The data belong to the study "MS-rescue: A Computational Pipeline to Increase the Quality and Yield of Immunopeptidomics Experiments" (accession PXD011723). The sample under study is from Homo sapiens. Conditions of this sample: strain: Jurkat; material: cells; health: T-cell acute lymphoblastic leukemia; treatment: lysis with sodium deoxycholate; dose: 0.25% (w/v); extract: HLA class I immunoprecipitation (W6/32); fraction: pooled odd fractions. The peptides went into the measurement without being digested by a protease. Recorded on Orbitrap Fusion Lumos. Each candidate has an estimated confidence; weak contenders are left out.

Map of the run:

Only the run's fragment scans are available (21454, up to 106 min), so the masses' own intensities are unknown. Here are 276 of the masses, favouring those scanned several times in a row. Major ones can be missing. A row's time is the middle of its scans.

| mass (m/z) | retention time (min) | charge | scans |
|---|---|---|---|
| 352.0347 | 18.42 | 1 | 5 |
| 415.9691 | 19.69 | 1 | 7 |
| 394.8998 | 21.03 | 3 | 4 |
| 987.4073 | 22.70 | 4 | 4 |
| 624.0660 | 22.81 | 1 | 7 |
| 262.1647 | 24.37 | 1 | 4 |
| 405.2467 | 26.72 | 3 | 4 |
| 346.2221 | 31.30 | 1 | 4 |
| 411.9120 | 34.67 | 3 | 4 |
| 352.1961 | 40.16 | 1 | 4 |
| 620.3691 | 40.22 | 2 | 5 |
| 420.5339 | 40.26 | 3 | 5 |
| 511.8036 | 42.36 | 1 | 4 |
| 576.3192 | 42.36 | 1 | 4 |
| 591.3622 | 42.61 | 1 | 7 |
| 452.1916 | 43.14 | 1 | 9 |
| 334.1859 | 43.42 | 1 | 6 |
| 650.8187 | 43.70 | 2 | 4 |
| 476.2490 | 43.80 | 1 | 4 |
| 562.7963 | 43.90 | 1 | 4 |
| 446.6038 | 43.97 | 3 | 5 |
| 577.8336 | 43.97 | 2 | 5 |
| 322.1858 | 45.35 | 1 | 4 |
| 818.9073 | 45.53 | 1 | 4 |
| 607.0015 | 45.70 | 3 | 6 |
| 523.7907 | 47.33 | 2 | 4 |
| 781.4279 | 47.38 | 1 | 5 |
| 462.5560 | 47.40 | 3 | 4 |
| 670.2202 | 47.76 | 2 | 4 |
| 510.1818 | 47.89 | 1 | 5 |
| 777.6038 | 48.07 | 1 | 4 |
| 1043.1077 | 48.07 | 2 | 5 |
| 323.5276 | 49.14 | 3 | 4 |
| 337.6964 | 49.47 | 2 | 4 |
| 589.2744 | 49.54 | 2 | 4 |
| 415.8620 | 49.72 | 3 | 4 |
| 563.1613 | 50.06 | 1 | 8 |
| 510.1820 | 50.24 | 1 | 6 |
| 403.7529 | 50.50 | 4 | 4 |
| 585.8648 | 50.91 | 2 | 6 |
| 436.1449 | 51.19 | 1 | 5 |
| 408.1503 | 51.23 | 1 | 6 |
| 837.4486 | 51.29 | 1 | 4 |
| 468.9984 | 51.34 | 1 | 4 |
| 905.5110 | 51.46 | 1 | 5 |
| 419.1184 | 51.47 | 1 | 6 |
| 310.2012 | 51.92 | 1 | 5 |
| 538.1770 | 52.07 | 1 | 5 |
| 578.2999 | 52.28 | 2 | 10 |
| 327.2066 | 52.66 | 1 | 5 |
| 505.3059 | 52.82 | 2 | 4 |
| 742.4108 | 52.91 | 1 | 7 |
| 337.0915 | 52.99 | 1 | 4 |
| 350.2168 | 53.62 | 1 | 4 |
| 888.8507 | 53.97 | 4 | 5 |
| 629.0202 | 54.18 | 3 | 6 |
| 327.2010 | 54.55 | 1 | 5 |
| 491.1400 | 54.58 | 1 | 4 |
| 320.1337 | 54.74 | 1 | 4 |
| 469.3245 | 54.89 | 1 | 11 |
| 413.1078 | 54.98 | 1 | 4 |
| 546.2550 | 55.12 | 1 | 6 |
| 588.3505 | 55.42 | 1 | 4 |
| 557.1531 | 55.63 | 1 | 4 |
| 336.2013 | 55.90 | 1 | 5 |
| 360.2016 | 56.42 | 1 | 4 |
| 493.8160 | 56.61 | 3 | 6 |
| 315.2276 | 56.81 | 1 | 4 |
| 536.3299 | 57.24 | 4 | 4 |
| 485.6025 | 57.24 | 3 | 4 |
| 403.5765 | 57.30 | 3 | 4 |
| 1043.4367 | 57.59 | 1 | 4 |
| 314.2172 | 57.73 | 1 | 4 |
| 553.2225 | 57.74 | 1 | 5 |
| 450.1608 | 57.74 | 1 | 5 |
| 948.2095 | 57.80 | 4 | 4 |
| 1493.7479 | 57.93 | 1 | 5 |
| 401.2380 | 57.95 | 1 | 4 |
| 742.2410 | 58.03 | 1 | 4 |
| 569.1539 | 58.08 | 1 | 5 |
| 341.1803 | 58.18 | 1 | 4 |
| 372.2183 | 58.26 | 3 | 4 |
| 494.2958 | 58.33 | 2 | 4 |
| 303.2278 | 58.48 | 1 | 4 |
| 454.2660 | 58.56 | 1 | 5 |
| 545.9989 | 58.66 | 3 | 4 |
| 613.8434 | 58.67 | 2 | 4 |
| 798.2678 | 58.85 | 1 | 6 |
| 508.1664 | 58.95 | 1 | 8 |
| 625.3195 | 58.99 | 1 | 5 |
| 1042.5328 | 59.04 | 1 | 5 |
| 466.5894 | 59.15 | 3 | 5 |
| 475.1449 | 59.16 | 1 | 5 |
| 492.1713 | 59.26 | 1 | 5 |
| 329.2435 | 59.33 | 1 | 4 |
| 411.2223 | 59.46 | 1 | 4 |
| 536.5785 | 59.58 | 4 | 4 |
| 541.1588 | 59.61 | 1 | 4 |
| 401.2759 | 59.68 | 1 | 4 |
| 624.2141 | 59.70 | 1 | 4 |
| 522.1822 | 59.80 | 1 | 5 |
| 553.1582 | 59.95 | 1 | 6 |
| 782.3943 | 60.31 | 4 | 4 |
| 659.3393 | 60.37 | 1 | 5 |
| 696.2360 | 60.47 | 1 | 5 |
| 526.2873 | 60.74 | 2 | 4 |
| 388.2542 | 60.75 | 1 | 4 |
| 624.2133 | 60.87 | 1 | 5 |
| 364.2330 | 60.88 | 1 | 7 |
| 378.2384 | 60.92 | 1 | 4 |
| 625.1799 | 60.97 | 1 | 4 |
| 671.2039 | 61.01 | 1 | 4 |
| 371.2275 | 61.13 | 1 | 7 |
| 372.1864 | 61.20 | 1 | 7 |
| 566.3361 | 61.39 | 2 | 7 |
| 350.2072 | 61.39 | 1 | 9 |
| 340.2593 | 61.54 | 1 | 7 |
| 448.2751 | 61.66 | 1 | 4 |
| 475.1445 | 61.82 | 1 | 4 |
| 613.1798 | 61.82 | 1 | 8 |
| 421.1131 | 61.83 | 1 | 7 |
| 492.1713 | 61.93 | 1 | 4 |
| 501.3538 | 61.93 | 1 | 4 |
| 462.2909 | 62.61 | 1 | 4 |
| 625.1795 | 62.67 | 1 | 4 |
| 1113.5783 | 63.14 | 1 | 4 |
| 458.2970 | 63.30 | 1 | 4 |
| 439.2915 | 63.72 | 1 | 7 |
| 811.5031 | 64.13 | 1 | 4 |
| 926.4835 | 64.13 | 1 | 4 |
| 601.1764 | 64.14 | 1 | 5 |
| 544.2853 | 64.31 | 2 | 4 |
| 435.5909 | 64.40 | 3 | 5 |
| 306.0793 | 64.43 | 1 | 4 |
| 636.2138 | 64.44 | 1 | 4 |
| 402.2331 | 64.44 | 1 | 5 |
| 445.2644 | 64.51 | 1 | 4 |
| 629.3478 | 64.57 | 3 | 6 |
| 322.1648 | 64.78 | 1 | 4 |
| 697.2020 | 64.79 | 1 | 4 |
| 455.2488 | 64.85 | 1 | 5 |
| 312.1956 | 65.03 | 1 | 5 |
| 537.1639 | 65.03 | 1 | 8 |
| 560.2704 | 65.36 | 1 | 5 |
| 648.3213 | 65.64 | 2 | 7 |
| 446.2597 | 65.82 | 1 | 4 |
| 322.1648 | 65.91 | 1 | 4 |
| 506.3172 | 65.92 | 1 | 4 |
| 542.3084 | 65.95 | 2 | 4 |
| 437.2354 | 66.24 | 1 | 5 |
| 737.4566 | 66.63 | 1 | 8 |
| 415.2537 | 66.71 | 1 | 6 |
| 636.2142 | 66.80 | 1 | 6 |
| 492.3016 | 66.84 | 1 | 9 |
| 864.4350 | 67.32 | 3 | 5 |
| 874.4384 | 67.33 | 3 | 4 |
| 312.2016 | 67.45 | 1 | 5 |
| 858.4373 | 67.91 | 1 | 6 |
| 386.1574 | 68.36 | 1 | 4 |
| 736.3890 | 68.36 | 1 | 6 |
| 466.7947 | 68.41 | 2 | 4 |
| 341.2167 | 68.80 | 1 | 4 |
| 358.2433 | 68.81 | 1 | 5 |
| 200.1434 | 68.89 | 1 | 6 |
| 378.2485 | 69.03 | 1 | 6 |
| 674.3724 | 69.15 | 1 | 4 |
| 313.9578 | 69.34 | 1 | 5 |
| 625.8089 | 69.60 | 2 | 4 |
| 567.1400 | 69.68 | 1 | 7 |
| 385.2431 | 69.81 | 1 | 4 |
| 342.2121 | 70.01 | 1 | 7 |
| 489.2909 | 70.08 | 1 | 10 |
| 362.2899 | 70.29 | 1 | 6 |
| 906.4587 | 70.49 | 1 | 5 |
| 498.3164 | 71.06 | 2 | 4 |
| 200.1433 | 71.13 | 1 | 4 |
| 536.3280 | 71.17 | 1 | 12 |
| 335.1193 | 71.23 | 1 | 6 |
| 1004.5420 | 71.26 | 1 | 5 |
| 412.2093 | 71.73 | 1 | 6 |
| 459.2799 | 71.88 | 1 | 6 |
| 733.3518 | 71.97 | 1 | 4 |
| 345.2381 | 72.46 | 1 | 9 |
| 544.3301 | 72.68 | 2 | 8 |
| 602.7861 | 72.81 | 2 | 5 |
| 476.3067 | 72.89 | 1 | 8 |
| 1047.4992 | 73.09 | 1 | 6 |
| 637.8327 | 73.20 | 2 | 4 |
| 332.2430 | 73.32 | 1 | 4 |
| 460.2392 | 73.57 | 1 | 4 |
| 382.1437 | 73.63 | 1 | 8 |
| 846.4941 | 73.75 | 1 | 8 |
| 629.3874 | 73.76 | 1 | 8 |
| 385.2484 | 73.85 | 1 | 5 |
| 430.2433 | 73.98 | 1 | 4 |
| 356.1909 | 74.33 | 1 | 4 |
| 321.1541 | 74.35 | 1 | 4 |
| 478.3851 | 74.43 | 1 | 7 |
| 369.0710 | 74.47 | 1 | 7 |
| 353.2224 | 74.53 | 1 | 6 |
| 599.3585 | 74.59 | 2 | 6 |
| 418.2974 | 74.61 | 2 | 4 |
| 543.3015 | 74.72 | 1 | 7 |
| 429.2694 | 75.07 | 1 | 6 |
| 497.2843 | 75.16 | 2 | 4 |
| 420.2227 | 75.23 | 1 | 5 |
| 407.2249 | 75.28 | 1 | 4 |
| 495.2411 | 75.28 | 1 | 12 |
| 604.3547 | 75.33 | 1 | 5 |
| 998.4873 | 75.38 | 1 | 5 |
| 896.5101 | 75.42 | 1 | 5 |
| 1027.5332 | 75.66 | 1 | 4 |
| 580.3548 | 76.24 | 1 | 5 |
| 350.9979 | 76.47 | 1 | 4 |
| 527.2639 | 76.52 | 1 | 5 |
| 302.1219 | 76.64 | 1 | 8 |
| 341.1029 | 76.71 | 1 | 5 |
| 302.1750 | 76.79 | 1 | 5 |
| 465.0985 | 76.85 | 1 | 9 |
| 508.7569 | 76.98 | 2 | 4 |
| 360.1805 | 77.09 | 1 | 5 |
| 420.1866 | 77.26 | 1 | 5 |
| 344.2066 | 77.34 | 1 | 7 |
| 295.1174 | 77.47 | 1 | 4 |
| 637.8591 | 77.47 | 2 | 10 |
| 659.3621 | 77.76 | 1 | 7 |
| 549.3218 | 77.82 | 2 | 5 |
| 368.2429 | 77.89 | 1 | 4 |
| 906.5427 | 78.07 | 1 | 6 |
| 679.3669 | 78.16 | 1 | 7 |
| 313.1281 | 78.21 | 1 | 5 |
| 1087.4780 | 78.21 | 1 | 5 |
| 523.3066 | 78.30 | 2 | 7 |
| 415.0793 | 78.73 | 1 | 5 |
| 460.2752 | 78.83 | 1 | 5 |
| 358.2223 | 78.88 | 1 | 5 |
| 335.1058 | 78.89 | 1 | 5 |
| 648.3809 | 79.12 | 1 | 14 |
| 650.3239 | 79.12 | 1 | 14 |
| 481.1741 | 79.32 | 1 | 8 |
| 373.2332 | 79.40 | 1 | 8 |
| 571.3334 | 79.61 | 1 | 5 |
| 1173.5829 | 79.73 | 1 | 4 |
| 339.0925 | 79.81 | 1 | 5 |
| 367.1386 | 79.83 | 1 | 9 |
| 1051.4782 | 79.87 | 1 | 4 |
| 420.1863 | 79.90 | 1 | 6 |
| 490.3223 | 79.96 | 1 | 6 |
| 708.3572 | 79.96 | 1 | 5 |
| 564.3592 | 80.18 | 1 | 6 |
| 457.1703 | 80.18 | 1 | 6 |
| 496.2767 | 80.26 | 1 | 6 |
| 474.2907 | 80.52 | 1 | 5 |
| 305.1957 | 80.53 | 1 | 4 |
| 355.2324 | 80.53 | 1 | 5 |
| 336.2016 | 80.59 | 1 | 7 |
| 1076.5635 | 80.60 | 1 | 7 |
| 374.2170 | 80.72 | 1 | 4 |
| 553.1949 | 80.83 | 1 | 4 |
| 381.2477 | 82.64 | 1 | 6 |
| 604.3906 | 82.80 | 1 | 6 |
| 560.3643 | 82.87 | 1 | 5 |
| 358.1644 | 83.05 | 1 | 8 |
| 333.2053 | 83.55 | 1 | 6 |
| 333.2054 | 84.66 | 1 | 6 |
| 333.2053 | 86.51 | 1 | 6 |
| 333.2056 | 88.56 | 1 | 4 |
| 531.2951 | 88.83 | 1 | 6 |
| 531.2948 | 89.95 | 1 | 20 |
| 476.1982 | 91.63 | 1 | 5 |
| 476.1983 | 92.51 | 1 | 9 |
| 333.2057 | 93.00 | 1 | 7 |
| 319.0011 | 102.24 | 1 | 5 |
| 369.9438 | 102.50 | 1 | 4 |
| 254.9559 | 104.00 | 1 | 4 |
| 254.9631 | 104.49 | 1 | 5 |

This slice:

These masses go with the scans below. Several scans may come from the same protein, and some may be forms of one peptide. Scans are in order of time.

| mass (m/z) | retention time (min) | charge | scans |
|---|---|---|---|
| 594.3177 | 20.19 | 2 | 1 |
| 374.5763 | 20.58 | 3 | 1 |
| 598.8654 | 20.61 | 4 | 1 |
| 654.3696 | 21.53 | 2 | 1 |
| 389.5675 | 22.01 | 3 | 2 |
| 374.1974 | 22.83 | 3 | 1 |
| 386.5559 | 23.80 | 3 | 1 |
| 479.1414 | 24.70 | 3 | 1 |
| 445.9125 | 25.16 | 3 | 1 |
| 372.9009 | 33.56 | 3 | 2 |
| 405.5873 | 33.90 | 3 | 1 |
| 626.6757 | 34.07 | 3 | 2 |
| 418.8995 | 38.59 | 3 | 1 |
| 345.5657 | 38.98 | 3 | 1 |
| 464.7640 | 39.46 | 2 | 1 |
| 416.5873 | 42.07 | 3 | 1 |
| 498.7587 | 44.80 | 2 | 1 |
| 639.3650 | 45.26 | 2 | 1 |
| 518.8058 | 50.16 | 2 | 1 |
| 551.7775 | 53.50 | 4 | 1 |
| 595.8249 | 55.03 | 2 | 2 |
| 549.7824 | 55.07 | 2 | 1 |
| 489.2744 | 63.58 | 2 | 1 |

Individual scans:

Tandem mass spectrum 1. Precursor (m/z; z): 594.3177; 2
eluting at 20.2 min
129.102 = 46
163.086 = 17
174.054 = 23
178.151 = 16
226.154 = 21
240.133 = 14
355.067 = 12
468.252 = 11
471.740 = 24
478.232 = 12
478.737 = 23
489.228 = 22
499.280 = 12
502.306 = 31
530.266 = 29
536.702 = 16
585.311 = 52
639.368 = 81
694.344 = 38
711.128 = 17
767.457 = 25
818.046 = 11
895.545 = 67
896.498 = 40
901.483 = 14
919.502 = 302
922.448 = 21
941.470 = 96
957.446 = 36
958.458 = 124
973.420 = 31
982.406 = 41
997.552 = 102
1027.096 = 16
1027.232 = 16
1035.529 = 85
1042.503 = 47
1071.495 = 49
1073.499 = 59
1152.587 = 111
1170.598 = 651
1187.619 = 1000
Match: unidentified

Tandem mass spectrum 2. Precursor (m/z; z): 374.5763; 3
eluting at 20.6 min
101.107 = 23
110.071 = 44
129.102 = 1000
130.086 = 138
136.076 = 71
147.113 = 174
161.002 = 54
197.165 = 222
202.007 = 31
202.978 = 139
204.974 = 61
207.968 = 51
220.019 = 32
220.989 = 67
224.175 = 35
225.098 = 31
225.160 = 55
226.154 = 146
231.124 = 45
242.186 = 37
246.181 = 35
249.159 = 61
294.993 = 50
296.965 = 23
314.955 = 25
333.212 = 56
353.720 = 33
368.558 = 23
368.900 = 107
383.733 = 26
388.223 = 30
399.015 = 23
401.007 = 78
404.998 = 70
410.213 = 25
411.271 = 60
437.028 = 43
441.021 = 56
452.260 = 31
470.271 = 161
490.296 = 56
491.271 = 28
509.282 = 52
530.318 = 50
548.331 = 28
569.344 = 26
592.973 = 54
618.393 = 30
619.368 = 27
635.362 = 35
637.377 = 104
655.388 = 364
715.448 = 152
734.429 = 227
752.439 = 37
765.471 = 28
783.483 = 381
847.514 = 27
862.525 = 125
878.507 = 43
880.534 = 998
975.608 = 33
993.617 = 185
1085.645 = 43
Match: KLPKGKHSVK
How sure: very high, 99%
Other possibilities: none found
Fragment ions: 101.107 is a1, 110.071 is immonium H, 129.102 is y1-H2O, 130.086 is y1-NH3, 147.113 is y1, 224.175 is b2-H2O, 225.098 is internal-HS, 225.160 is b2-NH3, 226.154 is internal-PK, 242.186 is b2, 246.181 is y2, 333.212 is y3, 368.900 is parent-NH3+++, 383.733 is y7-NH3++, 410.213 is internal-GKHS, 411.271 is internal-PKGK, 452.260 is y4-H2O, 470.271 is y4, 548.331 is internal-PKGKH, 635.362 is internal-PKGKHS, 637.377 is y6-H2O, 655.388 is y6, 765.471 is y7-H2O, 783.483 is y7, 862.525 is y8-H2O, 880.534 is y8, 975.608 is b9, 993.617 is y9
Probably mixed in: KIYPKNTKK, 3+, precursor 373.90. Ions: 490.296 is y4, 618.393 is y5, 715.448 is y6, 878.507 is y7

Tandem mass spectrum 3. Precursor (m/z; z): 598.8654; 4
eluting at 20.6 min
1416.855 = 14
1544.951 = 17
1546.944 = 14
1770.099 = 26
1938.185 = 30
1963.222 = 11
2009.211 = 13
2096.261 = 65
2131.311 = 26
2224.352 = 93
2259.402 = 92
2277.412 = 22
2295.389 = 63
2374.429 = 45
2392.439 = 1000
Match: PAKSAPAPKKGSKKAVTKVQKKD
How sure: very high, 99%
Other possibilities: none found
Fragment ions: 1416.855 is y13, 1544.951 is y14, 1546.944 is b16, 1770.099 is y16, 1938.185 is y18, 2009.211 is y19, 2096.261 is y20, 2131.311 is b21, 2224.352 is y21, 2259.402 is b22, 2295.389 is y22, 2392.439 is parent

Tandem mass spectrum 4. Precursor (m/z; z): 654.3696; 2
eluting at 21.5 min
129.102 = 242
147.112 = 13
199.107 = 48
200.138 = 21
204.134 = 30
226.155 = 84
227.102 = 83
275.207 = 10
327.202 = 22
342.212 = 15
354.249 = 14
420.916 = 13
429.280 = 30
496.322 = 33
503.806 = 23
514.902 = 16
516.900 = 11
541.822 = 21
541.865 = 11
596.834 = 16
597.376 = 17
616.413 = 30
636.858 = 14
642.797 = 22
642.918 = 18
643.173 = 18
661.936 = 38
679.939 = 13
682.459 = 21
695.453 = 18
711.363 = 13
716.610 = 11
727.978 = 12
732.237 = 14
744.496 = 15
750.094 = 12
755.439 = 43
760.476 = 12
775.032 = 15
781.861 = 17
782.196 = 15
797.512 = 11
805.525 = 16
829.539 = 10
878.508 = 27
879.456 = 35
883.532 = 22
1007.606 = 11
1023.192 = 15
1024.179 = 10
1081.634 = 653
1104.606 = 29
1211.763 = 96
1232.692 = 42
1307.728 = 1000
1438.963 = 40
Match: PEPTKSAPAPKKG
How sure: very high, 99%
Other possibilities: none found
Fragment ions: 199.107 is a2, 204.134 is y2, 227.102 is b2, 327.202 is internal-PTK, 354.249 is internal-PKK, 429.280 is y4, 596.834 is y12-H2O++, 597.376 is y6, 711.363 is b7, 755.439 is y8, 879.456 is b9, 883.532 is y9, 1081.634 is y11, 1104.606 is b11, 1232.692 is b12, 1307.728 is parent

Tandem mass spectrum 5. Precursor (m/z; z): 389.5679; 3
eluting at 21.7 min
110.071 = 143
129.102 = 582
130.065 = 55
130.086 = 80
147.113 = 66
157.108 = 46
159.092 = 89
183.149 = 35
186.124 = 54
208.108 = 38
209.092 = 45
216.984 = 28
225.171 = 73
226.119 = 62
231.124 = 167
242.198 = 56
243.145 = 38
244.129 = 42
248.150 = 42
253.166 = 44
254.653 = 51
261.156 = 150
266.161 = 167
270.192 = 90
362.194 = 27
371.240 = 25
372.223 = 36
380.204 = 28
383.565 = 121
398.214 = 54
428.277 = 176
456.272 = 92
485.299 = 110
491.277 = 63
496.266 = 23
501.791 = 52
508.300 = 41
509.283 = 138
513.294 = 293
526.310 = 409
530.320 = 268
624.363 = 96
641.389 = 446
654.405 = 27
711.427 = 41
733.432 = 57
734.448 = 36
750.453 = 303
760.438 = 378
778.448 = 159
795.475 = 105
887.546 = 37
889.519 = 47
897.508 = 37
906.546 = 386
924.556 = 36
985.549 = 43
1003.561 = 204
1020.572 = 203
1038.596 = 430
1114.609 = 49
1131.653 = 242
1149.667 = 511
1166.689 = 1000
Match: RLWGKHKNK
How sure: very high, 99%
Other possibilities: none found
Fragment ions: 110.071 is immonium H, 129.102 is y1-H2O, 130.086 is y1-NH3, 147.113 is y1, 159.092 is immonium W, 186.124 is internal-GK, 242.198 is a2, 243.145 is y2-H2O, 244.129 is y2-NH3, 253.166 is b2-NH3, 261.156 is y2, 266.161 is internal-KH, 270.192 is b2, 371.240 is y3-H2O, 372.223 is y3-NH3, 380.204 is internal-HKN, 383.565 is parent-H2O+++, 428.277 is a3, 456.272 is b3, 485.299 is a4, 496.266 is b4-NH3, 501.791 is b8-H2O++, 508.300 is y4-H2O, 509.283 is y4-NH3, 513.294 is b4, 526.310 is y4, 624.363 is b5-NH3, 641.389 is b5, 654.405 is y5, 711.427 is y6, 750.453 is a6, 760.438 is b6-H2O, 778.448 is b6, 889.519 is b7-NH3, 897.508 is y7, 906.546 is b7, 1003.561 is b8-NH3, 1166.689 is parent

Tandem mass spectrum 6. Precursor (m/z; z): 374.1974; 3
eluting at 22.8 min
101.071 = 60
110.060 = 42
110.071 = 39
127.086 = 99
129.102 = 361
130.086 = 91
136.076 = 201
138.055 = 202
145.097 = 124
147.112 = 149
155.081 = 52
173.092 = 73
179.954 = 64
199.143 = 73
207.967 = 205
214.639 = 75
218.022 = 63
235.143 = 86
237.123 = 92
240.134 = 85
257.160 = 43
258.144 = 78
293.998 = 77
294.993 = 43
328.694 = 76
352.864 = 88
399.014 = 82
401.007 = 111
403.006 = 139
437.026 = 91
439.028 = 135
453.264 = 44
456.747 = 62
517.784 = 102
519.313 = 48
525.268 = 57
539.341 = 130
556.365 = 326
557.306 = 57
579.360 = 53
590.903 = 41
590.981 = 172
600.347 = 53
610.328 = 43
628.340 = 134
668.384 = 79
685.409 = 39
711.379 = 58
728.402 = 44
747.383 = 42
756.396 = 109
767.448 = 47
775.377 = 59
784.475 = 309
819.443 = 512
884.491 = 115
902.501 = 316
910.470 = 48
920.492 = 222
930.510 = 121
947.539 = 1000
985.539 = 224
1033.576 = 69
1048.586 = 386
Match: AM(+15.99)SERALAQK
How sure: high, 90%
Other possibilities: none found
Fragment ions: 101.071 is immonium Q, 129.102 is y1-H2O, 130.086 is y1-NH3, 147.112 is y1, 155.081 is b2-CH4SO, 257.160 is y5-NH3++, 258.144 is y2-NH3, 352.864 is parent-CH4SO+++, 525.268 is y9++, 711.379 is b7-CH4SO, 747.383 is a7, 775.377 is b7, 884.491 is y8-H2O, 902.501 is y8, 910.470 is b9-CH4SO, 985.539 is y9-CH4SO

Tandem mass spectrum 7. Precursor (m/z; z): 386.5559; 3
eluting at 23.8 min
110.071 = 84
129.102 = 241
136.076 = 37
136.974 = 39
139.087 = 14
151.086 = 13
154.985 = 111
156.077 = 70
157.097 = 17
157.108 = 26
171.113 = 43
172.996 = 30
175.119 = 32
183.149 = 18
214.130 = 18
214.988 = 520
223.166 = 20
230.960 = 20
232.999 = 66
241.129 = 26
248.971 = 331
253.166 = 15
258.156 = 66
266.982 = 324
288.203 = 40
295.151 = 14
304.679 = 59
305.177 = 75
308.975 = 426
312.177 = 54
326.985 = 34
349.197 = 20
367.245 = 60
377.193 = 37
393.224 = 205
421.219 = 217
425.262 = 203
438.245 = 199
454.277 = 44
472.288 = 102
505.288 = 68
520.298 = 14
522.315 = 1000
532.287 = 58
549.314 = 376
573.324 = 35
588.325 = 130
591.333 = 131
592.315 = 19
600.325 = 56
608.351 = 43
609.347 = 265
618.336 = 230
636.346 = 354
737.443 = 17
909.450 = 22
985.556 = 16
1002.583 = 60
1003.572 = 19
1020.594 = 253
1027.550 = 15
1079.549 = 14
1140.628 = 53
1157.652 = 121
Match: RTYKSPLRH
How sure: very high, 99%
Other possibilities: none found
Fragment ions: 110.071 is immonium H, 136.076 is immonium Y, 156.077 is y1, 241.129 is b2-NH3, 258.156 is b2, 295.151 is y2-NH3, 305.177 is y5++, 312.177 is y2, 367.245 is internal-PLR, 393.224 is a3, 421.219 is b3, 425.262 is y3, 454.277 is internal-SPLR, 505.288 is y4-NH3, 522.315 is y4, 532.287 is b4-NH3, 549.314 is b4, 591.333 is y5-H2O, 592.315 is y5-NH3, 608.351 is a5, 609.347 is y5, 618.336 is b5-H2O, 636.346 is b5, 737.443 is y6, 985.556 is b8-NH3, 1002.583 is b8, 1157.652 is parent

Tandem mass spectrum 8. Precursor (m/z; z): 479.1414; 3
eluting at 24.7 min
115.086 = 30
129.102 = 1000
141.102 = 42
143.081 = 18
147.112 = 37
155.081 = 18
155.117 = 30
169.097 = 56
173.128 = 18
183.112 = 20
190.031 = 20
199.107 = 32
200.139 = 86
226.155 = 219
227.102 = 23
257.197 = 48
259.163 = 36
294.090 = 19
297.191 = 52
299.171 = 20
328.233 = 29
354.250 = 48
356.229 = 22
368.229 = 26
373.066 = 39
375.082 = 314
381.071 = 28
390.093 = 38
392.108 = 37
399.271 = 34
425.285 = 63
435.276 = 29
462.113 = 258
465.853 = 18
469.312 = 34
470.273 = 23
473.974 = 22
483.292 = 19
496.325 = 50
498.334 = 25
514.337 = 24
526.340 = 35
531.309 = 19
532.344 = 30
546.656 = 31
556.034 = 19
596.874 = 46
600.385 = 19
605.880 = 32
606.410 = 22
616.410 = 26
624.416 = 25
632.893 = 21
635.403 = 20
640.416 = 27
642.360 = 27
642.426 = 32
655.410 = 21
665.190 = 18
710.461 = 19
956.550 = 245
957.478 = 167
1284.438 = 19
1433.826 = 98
Match: no peptide assigned

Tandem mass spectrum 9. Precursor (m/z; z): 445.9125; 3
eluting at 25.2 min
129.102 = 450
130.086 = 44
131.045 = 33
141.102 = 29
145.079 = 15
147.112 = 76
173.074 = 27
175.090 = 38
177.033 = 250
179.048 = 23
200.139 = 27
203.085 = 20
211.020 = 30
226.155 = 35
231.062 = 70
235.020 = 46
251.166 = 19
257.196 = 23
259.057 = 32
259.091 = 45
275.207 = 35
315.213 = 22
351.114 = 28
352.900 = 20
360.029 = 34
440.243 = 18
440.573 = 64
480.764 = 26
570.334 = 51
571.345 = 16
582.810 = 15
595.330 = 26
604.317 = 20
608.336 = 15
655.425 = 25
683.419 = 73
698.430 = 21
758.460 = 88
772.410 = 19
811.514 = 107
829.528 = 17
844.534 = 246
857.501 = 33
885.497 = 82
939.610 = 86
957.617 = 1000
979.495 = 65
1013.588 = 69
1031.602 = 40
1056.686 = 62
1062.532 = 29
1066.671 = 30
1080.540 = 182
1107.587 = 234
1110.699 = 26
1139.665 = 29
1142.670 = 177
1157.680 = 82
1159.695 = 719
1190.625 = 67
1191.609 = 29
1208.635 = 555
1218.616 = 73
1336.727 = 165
Match: no reliable match

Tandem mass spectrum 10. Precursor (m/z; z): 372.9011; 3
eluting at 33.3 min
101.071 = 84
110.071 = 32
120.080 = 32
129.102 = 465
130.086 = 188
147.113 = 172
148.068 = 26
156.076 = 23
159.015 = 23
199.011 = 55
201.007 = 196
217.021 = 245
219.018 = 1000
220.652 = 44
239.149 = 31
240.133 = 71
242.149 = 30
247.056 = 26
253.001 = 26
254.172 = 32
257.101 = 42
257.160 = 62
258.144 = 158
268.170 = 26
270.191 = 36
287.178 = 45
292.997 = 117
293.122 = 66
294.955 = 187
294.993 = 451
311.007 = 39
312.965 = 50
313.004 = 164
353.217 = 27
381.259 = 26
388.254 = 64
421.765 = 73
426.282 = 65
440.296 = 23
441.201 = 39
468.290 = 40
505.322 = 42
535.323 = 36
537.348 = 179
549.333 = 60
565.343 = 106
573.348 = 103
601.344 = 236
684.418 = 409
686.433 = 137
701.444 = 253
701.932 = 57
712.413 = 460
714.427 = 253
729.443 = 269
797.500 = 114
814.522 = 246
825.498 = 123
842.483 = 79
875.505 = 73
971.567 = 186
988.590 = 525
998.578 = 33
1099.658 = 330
Match: KLRSPFLQK
How sure: very high, 99%
Other possibilities: none found
Fragment ions: 101.071 is immonium Q, 120.080 is immonium F, 129.102 is y1-H2O, 130.086 is y1-NH3, 147.113 is y1, 257.160 is y2-H2O, 258.144 is y2-NH3, 381.259 is b3-NH3, 388.254 is y3, 421.765 is b7++, 468.290 is b4-NH3, 535.323 is y4, 565.343 is b5-NH3, 701.444 is a6, 712.413 is b6-NH3, 729.443 is b6, 825.498 is b7-NH3, 875.505 is y7, 971.567 is y8-NH3, 988.590 is y8

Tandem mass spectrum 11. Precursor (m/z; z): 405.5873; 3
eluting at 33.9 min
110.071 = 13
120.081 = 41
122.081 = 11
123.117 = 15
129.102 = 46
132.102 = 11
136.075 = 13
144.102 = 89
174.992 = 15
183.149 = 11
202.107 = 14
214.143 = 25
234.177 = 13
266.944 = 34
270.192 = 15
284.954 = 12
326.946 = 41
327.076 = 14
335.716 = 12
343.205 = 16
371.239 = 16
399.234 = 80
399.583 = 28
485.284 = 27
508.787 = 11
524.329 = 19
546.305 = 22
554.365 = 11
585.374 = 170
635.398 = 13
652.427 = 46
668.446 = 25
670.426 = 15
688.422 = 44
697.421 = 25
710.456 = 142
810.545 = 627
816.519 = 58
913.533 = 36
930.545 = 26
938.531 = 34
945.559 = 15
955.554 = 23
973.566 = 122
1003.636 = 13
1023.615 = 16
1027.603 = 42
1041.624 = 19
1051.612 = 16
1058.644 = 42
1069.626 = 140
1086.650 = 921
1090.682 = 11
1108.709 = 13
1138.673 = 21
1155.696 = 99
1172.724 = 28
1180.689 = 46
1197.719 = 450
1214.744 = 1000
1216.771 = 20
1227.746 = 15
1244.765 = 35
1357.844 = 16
Match: RLEFPRRLK
How sure: high, 90%
Other possibilities: none found
Fragment ions: 120.081 is immonium F, 129.102 is y1-H2O, 270.192 is b2, 371.239 is a3, 399.234 is b3, 399.583 is parent-H2O+++, 546.305 is b4, 652.427 is y5-NH3, 816.519 is y6, 938.531 is b7-NH3, 945.559 is y7, 955.554 is b7, 1041.624 is y8-NH3, 1051.612 is b8-NH3, 1058.644 is y8, 1214.744 is parent

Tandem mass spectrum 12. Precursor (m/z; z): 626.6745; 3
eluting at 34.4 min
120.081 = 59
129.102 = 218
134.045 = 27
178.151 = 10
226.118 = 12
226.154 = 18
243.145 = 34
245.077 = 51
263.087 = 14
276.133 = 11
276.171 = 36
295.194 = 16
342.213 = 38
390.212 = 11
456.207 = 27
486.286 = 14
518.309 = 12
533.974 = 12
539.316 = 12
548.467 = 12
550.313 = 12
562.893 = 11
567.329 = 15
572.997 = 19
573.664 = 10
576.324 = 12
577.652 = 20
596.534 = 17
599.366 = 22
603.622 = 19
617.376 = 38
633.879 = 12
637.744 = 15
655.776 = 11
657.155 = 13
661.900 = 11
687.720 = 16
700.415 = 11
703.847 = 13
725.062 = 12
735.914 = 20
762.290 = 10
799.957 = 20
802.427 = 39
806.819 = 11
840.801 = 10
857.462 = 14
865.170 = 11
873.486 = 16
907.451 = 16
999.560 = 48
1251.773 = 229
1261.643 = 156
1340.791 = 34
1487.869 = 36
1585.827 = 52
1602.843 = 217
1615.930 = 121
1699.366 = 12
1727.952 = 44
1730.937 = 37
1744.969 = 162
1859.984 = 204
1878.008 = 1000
Match: FKNKVPEKQKLFQED
How sure: very high, 99%
Other possibilities: none found
Fragment ions: 120.081 is immonium F, 134.045 is y1, 245.077 is y2-H2O, 263.087 is y2, 276.171 is b2, 342.213 is internal-NKV, 390.212 is b3, 486.286 is b8++, 518.309 is b4, 550.313 is b9++, 577.652 is y14+++, 599.366 is b5-H2O, 617.376 is b5, 661.900 is b11-H2O++, 799.957 is b13-NH3++, 857.462 is y14-NH3++, 907.451 is y7, 1261.643 is y10, 1340.791 is b11, 1487.869 is b12, 1585.827 is y13-NH3, 1602.843 is y13, 1615.930 is b13, 1727.952 is b14-NH3, 1730.937 is y14, 1744.969 is b14, 1878.008 is parent

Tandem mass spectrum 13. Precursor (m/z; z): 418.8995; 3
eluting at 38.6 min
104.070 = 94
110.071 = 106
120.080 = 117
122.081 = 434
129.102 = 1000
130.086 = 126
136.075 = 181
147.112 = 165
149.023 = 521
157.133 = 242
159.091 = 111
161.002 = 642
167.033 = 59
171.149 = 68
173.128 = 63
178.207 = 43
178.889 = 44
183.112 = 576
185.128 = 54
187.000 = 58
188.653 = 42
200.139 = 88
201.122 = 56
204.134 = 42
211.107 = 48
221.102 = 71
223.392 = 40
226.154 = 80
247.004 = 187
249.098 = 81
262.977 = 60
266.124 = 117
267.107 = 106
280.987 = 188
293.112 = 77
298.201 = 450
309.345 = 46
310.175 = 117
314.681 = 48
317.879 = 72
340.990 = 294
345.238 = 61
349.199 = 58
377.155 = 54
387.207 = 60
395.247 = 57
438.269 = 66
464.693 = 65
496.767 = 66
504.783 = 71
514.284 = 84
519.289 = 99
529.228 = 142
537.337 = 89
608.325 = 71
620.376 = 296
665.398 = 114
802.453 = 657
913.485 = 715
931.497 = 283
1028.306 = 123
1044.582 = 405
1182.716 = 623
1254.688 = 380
Match: (-17.03)-QVLEHQVKYK
How sure: very high, 99%
Other possibilities: none found
Fragment ions: 110.071 is immonium H, 129.102 is y1-H2O, 130.086 is y1-NH3, 136.075 is immonium Y, 147.112 is y1, 183.112 is a2, 211.107 is b2, 310.175 is y2, 438.269 is y3, 514.284 is y8-NH3++, 519.289 is internal-QVKY, 537.337 is y4, 665.398 is y5, 802.453 is y6, 913.485 is y7-H2O, 931.497 is y7, 1044.582 is y8, 1254.688 is parent

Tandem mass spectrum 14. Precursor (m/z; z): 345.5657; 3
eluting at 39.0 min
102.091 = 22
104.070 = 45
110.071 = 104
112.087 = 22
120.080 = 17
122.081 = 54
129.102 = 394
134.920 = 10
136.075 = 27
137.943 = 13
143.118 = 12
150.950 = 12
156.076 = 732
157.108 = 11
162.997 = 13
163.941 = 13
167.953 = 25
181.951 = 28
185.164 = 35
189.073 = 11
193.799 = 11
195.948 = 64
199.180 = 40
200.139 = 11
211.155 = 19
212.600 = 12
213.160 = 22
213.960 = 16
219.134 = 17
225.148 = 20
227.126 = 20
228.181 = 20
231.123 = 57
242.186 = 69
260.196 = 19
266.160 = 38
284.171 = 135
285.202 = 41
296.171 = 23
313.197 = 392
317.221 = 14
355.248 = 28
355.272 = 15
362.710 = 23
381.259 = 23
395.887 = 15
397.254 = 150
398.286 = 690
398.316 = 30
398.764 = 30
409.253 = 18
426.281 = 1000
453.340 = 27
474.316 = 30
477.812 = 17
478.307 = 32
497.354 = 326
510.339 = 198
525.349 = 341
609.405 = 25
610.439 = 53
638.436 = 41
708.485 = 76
Match: RVGLVLLKH
How sure: very high, 99%
Other possibilities: none found
Fragment ions: 110.071 is immonium H, 112.087 is immonium R-NH3, 120.080 is b2-NH3++, 156.076 is y1, 185.164 is internal-LV-CO, 213.160 is internal-LV, 228.181 is a2, 242.186 is internal-LK, 266.160 is y2-H2O, 284.171 is y2, 285.202 is a3, 296.171 is b3-NH3, 313.197 is b3, 355.272 is internal-LLK, 397.254 is y3, 398.286 is a4, 409.253 is b4-NH3, 426.281 is b4, 497.354 is a5, 510.339 is y4, 525.349 is b5, 609.405 is y5, 610.439 is a6, 638.436 is b6

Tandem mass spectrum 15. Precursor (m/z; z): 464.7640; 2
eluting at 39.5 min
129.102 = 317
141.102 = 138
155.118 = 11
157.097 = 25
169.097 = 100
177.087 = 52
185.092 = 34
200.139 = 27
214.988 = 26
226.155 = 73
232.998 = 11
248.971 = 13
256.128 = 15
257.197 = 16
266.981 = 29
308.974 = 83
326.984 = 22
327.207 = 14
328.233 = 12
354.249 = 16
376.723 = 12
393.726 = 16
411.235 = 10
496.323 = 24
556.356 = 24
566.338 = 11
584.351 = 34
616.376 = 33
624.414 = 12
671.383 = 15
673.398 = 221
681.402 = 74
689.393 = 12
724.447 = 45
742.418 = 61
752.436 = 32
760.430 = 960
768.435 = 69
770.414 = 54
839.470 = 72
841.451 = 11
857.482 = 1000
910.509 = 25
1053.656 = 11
Match: APSGGRLLSA
How sure: very high, 99%
Other possibilities: none found
Fragment ions: 141.102 is a2, 157.097 is internal-PS-CO, 169.097 is b2, 177.087 is y2, 185.092 is internal-PS, 256.128 is b3, 376.723 is b8++, 411.235 is b9-H2O++, 616.376 is y6, 673.398 is y7, 724.447 is a8, 742.418 is y8-H2O, 752.436 is b8, 760.430 is y8, 839.470 is b9, 857.482 is y9

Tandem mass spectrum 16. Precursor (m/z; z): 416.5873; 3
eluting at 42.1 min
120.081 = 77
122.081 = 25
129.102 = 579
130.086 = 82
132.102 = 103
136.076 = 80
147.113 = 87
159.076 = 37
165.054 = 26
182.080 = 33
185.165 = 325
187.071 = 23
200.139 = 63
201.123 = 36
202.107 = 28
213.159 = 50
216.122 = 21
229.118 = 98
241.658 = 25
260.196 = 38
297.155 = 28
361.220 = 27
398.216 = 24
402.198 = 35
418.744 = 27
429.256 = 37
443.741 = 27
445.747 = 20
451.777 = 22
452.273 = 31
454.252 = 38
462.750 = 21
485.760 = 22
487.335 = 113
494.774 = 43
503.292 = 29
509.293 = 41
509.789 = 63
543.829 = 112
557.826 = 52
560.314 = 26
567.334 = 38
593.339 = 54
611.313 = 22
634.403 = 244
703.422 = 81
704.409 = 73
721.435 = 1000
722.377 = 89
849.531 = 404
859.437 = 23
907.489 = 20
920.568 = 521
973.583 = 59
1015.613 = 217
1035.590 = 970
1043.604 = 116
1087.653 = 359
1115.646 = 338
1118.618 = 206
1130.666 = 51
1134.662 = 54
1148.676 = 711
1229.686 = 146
Match: VIDAKSFARIK
How sure: very high, 99%
Other possibilities: none found
Fragment ions: 120.081 is immonium F, 129.102 is y1-H2O, 130.086 is y1-NH3, 147.113 is y1, 159.076 is internal-DA-CO, 185.165 is a2, 187.071 is internal-DA, 200.139 is y3-NH3++, 201.123 is internal-ID-CO, 213.159 is b2, 229.118 is internal-ID, 260.196 is y2, 361.220 is y6++, 402.198 is internal-DAKS, 451.777 is y8-H2O++, 452.273 is y8-NH3++, 487.335 is y4, 509.293 is y9-H2O++, 509.789 is y9-NH3++, 634.403 is y5, 703.422 is y6-H2O, 704.409 is y6-NH3, 721.435 is y6, 849.531 is y7, 920.568 is y8, 1035.590 is y9, 1130.666 is y10-H2O, 1148.676 is y10

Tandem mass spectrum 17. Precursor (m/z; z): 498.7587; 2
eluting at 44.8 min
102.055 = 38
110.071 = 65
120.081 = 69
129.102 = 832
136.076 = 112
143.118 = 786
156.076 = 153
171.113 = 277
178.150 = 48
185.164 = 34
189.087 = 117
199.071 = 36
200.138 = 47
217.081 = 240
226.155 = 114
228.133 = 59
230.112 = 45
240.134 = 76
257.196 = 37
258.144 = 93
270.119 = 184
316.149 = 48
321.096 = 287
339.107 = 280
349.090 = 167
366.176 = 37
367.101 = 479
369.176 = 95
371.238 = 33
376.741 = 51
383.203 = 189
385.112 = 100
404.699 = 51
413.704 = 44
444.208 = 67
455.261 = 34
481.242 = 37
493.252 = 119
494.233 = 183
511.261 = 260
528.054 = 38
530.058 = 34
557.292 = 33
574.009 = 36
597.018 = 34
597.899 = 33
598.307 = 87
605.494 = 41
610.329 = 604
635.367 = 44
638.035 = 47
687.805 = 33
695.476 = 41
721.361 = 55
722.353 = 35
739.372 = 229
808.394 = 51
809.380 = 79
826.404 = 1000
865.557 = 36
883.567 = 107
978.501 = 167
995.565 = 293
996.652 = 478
Match: GLSEVQLNH
How sure: very high, 99%
Other possibilities: none found
Fragment ions: 102.055 is immonium E, 110.071 is immonium H, 143.118 is a2, 156.076 is y1, 171.113 is b2, 189.087 is internal-SE-CO, 199.071 is internal-SE-H2O, 200.138 is internal-VQ-CO, 217.081 is internal-SE, 228.133 is internal-VQ, 240.134 is b3-H2O, 258.144 is b3, 270.119 is y2, 316.149 is internal-SEV, 366.176 is y3-NH3, 369.176 is b4-H2O, 383.203 is y3, 404.699 is y7-H2O++, 413.704 is y7++, 444.208 is internal-SEVQ, 455.261 is internal-VQLN, 493.252 is y4-H2O, 494.233 is y4-NH3, 511.261 is y4, 610.329 is y5, 721.361 is y6-H2O, 739.372 is y6, 808.394 is y7-H2O, 809.380 is y7-NH3, 826.404 is y7

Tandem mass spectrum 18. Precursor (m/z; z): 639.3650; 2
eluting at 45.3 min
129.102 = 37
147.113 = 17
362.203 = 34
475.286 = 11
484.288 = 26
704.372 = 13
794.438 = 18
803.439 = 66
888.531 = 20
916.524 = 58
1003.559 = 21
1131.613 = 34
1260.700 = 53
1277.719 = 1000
Match: RVLDGYVISQK
How sure: very high, 99%
Other possibilities: none found
Fragment ions: 129.102 is y1-H2O, 147.113 is y1, 362.203 is y3, 475.286 is y4, 484.288 is b4, 704.372 is b6, 794.438 is y7, 803.439 is b7, 888.531 is a8, 916.524 is b8, 1003.559 is b9, 1131.613 is b10, 1277.719 is parent

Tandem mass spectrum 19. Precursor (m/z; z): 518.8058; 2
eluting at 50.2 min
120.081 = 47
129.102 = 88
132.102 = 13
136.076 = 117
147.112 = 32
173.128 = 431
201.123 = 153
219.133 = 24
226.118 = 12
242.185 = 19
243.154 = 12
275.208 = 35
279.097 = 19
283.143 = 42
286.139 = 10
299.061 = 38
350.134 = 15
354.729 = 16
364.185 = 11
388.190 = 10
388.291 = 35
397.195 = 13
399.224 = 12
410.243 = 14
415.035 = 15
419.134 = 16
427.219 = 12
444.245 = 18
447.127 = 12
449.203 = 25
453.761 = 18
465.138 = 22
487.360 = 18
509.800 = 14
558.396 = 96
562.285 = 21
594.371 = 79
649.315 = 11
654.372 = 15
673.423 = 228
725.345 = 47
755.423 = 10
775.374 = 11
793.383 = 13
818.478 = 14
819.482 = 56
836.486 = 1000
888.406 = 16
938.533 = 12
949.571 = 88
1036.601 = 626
Match: SLYDAVLKK
How sure: very high, 99%
Other possibilities: none found
Fragment ions: 129.102 is y1-H2O, 136.076 is immonium Y, 147.112 is y1, 173.128 is a2, 201.123 is b2, 242.185 is internal-LK, 275.208 is y2, 279.097 is internal-YD, 286.139 is internal-DAV, 350.134 is internal-YDA, 364.185 is b3, 388.291 is y3, 399.224 is internal-DAVL, 449.203 is internal-YDAV, 487.360 is y4, 509.800 is parent-H2O++, 558.396 is y5, 649.315 is b6, 673.423 is y6, 818.478 is y7-H2O, 836.486 is y7, 949.571 is y8, 1036.601 is parent

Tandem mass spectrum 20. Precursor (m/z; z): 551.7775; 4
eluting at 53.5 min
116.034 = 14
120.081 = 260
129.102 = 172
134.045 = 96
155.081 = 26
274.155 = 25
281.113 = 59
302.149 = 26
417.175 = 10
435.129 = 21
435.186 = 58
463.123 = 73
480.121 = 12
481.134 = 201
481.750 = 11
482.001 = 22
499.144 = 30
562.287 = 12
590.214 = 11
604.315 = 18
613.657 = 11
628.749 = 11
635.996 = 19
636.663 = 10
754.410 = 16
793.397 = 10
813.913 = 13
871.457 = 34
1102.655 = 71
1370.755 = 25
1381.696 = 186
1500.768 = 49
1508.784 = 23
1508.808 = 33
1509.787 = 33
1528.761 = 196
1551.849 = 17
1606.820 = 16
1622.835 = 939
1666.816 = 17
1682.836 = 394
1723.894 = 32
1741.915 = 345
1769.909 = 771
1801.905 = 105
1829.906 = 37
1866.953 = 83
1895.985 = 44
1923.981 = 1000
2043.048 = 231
Match: (+42.01)-AKPAQGAKYRGSIHDFPGFD
How sure: high, 90%
Other possibilities: none found
Fragment ions: 116.034 is y1-H2O, 120.081 is immonium F, 134.045 is y1, 155.081 is internal-PG, 281.113 is y2, 302.149 is internal-FPG, 417.175 is y4-H2O, 435.186 is y4, 754.410 is b14++, 1370.755 is b13, 1622.835 is b15, 1741.915 is a16, 1769.909 is b16, 1866.953 is b17, 1895.985 is a18, 1923.981 is b18

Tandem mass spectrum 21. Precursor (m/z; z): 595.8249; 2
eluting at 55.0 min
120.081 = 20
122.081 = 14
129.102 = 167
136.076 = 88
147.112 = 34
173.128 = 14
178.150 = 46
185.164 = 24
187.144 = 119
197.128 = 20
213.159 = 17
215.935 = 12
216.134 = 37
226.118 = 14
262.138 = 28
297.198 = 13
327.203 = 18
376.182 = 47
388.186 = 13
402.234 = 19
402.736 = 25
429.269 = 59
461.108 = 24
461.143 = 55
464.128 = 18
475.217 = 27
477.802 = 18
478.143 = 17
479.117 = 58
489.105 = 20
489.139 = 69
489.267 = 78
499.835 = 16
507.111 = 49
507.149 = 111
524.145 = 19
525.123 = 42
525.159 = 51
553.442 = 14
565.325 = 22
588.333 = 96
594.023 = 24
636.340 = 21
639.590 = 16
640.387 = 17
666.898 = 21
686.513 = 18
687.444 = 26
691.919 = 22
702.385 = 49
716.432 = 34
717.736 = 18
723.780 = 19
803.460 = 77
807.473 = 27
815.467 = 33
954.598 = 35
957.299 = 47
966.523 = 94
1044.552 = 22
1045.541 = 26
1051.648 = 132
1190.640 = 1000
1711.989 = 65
Match: (-17.03)-QLYSKVINDK
How sure: very high, 99%
Other possibilities: none found
Fragment ions: 129.102 is y1-H2O, 136.076 is immonium Y, 147.112 is y1, 197.128 is a2, 262.138 is y2, 327.203 is internal-VIN, 376.182 is y3, 388.186 is b3, 402.234 is y7++, 475.217 is b4, 489.267 is y4, 588.333 is y5, 702.385 is b6, 716.432 is y6, 803.460 is y7, 815.467 is b7, 966.523 is y8, 1190.640 is parent

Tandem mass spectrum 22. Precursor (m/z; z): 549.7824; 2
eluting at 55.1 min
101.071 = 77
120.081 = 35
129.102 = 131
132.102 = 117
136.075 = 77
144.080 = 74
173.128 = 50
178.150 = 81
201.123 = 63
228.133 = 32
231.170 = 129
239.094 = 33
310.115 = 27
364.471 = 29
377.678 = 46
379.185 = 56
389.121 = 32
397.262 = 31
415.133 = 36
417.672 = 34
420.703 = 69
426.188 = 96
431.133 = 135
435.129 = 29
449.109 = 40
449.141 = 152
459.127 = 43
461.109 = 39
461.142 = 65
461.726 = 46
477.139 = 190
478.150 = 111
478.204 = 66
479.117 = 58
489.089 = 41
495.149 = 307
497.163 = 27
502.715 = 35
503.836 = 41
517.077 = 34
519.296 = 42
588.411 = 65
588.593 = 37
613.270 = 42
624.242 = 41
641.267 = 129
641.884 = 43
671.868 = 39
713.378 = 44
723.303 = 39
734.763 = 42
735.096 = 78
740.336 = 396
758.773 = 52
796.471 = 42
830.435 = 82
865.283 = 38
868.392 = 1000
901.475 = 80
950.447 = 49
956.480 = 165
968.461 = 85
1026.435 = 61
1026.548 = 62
Match: NPEHYVQVL
How sure: very high, 98%
Other possibilities: none found
Fragment ions: 101.071 is immonium Q, 132.102 is y1, 136.075 is immonium Y, 231.170 is y2, 426.188 is b7-NH3++, 478.204 is b4, 613.270 is a5, 624.242 is b5-NH3, 641.267 is b5, 723.303 is b6-NH3, 740.336 is b6, 868.392 is b7

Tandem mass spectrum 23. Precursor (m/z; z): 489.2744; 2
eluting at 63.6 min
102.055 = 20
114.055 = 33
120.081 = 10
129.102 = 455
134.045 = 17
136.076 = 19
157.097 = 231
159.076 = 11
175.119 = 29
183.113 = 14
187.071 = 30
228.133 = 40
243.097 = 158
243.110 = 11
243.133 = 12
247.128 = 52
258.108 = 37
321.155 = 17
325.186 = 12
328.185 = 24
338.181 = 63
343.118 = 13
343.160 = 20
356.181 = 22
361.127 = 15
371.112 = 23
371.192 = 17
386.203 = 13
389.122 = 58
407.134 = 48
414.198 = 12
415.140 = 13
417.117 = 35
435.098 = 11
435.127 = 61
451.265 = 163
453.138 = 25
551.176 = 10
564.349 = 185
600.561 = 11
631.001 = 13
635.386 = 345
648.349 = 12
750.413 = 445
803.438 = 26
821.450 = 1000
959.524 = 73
Match: GVADALLYR
How sure: very high, 99%
Other possibilities: none found
Fragment ions: 129.102 is a2, 136.076 is immonium Y, 157.097 is b2, 159.076 is internal-AD-CO, 175.119 is y1, 187.071 is internal-AD, 228.133 is b3, 258.108 is internal-ADA, 321.155 is y2-NH3, 338.181 is y2, 343.160 is b4, 371.192 is internal-ADAL, 386.203 is a5, 414.198 is b5, 451.265 is y3, 564.349 is y4, 635.386 is y5, 750.413 is y6, 821.450 is y7

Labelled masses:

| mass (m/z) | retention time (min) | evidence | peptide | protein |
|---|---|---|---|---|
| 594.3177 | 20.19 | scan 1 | not assigned | - |
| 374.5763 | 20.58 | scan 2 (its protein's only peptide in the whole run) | KLPKGKHSVK | PARP1 (rests on one peptide) |
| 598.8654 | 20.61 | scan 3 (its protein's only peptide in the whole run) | PAKSAPAPKKGSKKAVTKVQKKD | H2BC18 (rests on one peptide) |
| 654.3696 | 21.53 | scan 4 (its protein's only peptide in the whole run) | PEPTKSAPAPKKG | H2BC5 (rests on one peptide) |
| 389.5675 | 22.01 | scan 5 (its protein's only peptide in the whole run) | RLWGKHKNK | ELF1 (rests on one peptide) |
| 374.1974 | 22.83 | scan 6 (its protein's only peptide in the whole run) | AM(+15.99)SERALAQK | SON (rests on one peptide) |
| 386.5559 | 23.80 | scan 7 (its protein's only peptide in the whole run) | RTYKSPLRH | RTL6 (rests on one peptide) |
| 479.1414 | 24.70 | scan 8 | not assigned | - |
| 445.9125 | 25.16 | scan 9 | not assigned | - |
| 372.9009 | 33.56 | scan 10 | KLRSPFLQK | DBNL |
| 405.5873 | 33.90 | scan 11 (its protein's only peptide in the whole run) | RLEFPRRLK | PPM1M (rests on one peptide) |
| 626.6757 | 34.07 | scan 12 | FKNKVPEKQKLFQED | COX7A2 (or a close relative) |
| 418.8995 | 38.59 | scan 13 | (-17.03)-QVLEHQVKYK | XPOT |
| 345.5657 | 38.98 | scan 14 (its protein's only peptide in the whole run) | RVGLVLLKH | TBC1D10A (rests on one peptide) |
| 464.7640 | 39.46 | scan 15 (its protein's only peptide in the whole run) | APSGGRLLSA | AAAS (rests on one peptide) |
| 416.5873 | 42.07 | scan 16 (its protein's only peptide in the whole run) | VIDAKSFARIK | ALDH4A1 (rests on one peptide) |
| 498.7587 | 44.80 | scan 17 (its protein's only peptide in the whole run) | GLSEVQLNH | TDG (rests on one peptide) |
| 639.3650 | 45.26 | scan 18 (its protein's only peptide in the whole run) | RVLDGYVISQK | CEP97 (rests on one peptide) |
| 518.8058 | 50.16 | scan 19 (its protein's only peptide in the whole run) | SLYDAVLKK | EFL1 (rests on one peptide) |
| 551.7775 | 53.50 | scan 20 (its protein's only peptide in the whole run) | (+42.01)-AKPAQGAKYRGSIHDFPGFD | ANXA6 (rests on one peptide) |
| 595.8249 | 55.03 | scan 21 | (-17.03)-QLYSKVINDK | PSMD1 |
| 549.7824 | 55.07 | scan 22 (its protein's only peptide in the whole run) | NPEHYVQVL | EDRF1 (rests on one peptide) |
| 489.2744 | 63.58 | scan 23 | GVADALLYR | COX7A2 |

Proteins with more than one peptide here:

- Scans 12 and 23: 2 peptides of Cytochrome c oxidase subunit 7A2, mitochondrial (COX7A2, P14406). These scans cover residues 24-38 and 48-56 of its 83 residues. 1 of the peptides could also come from a close relative.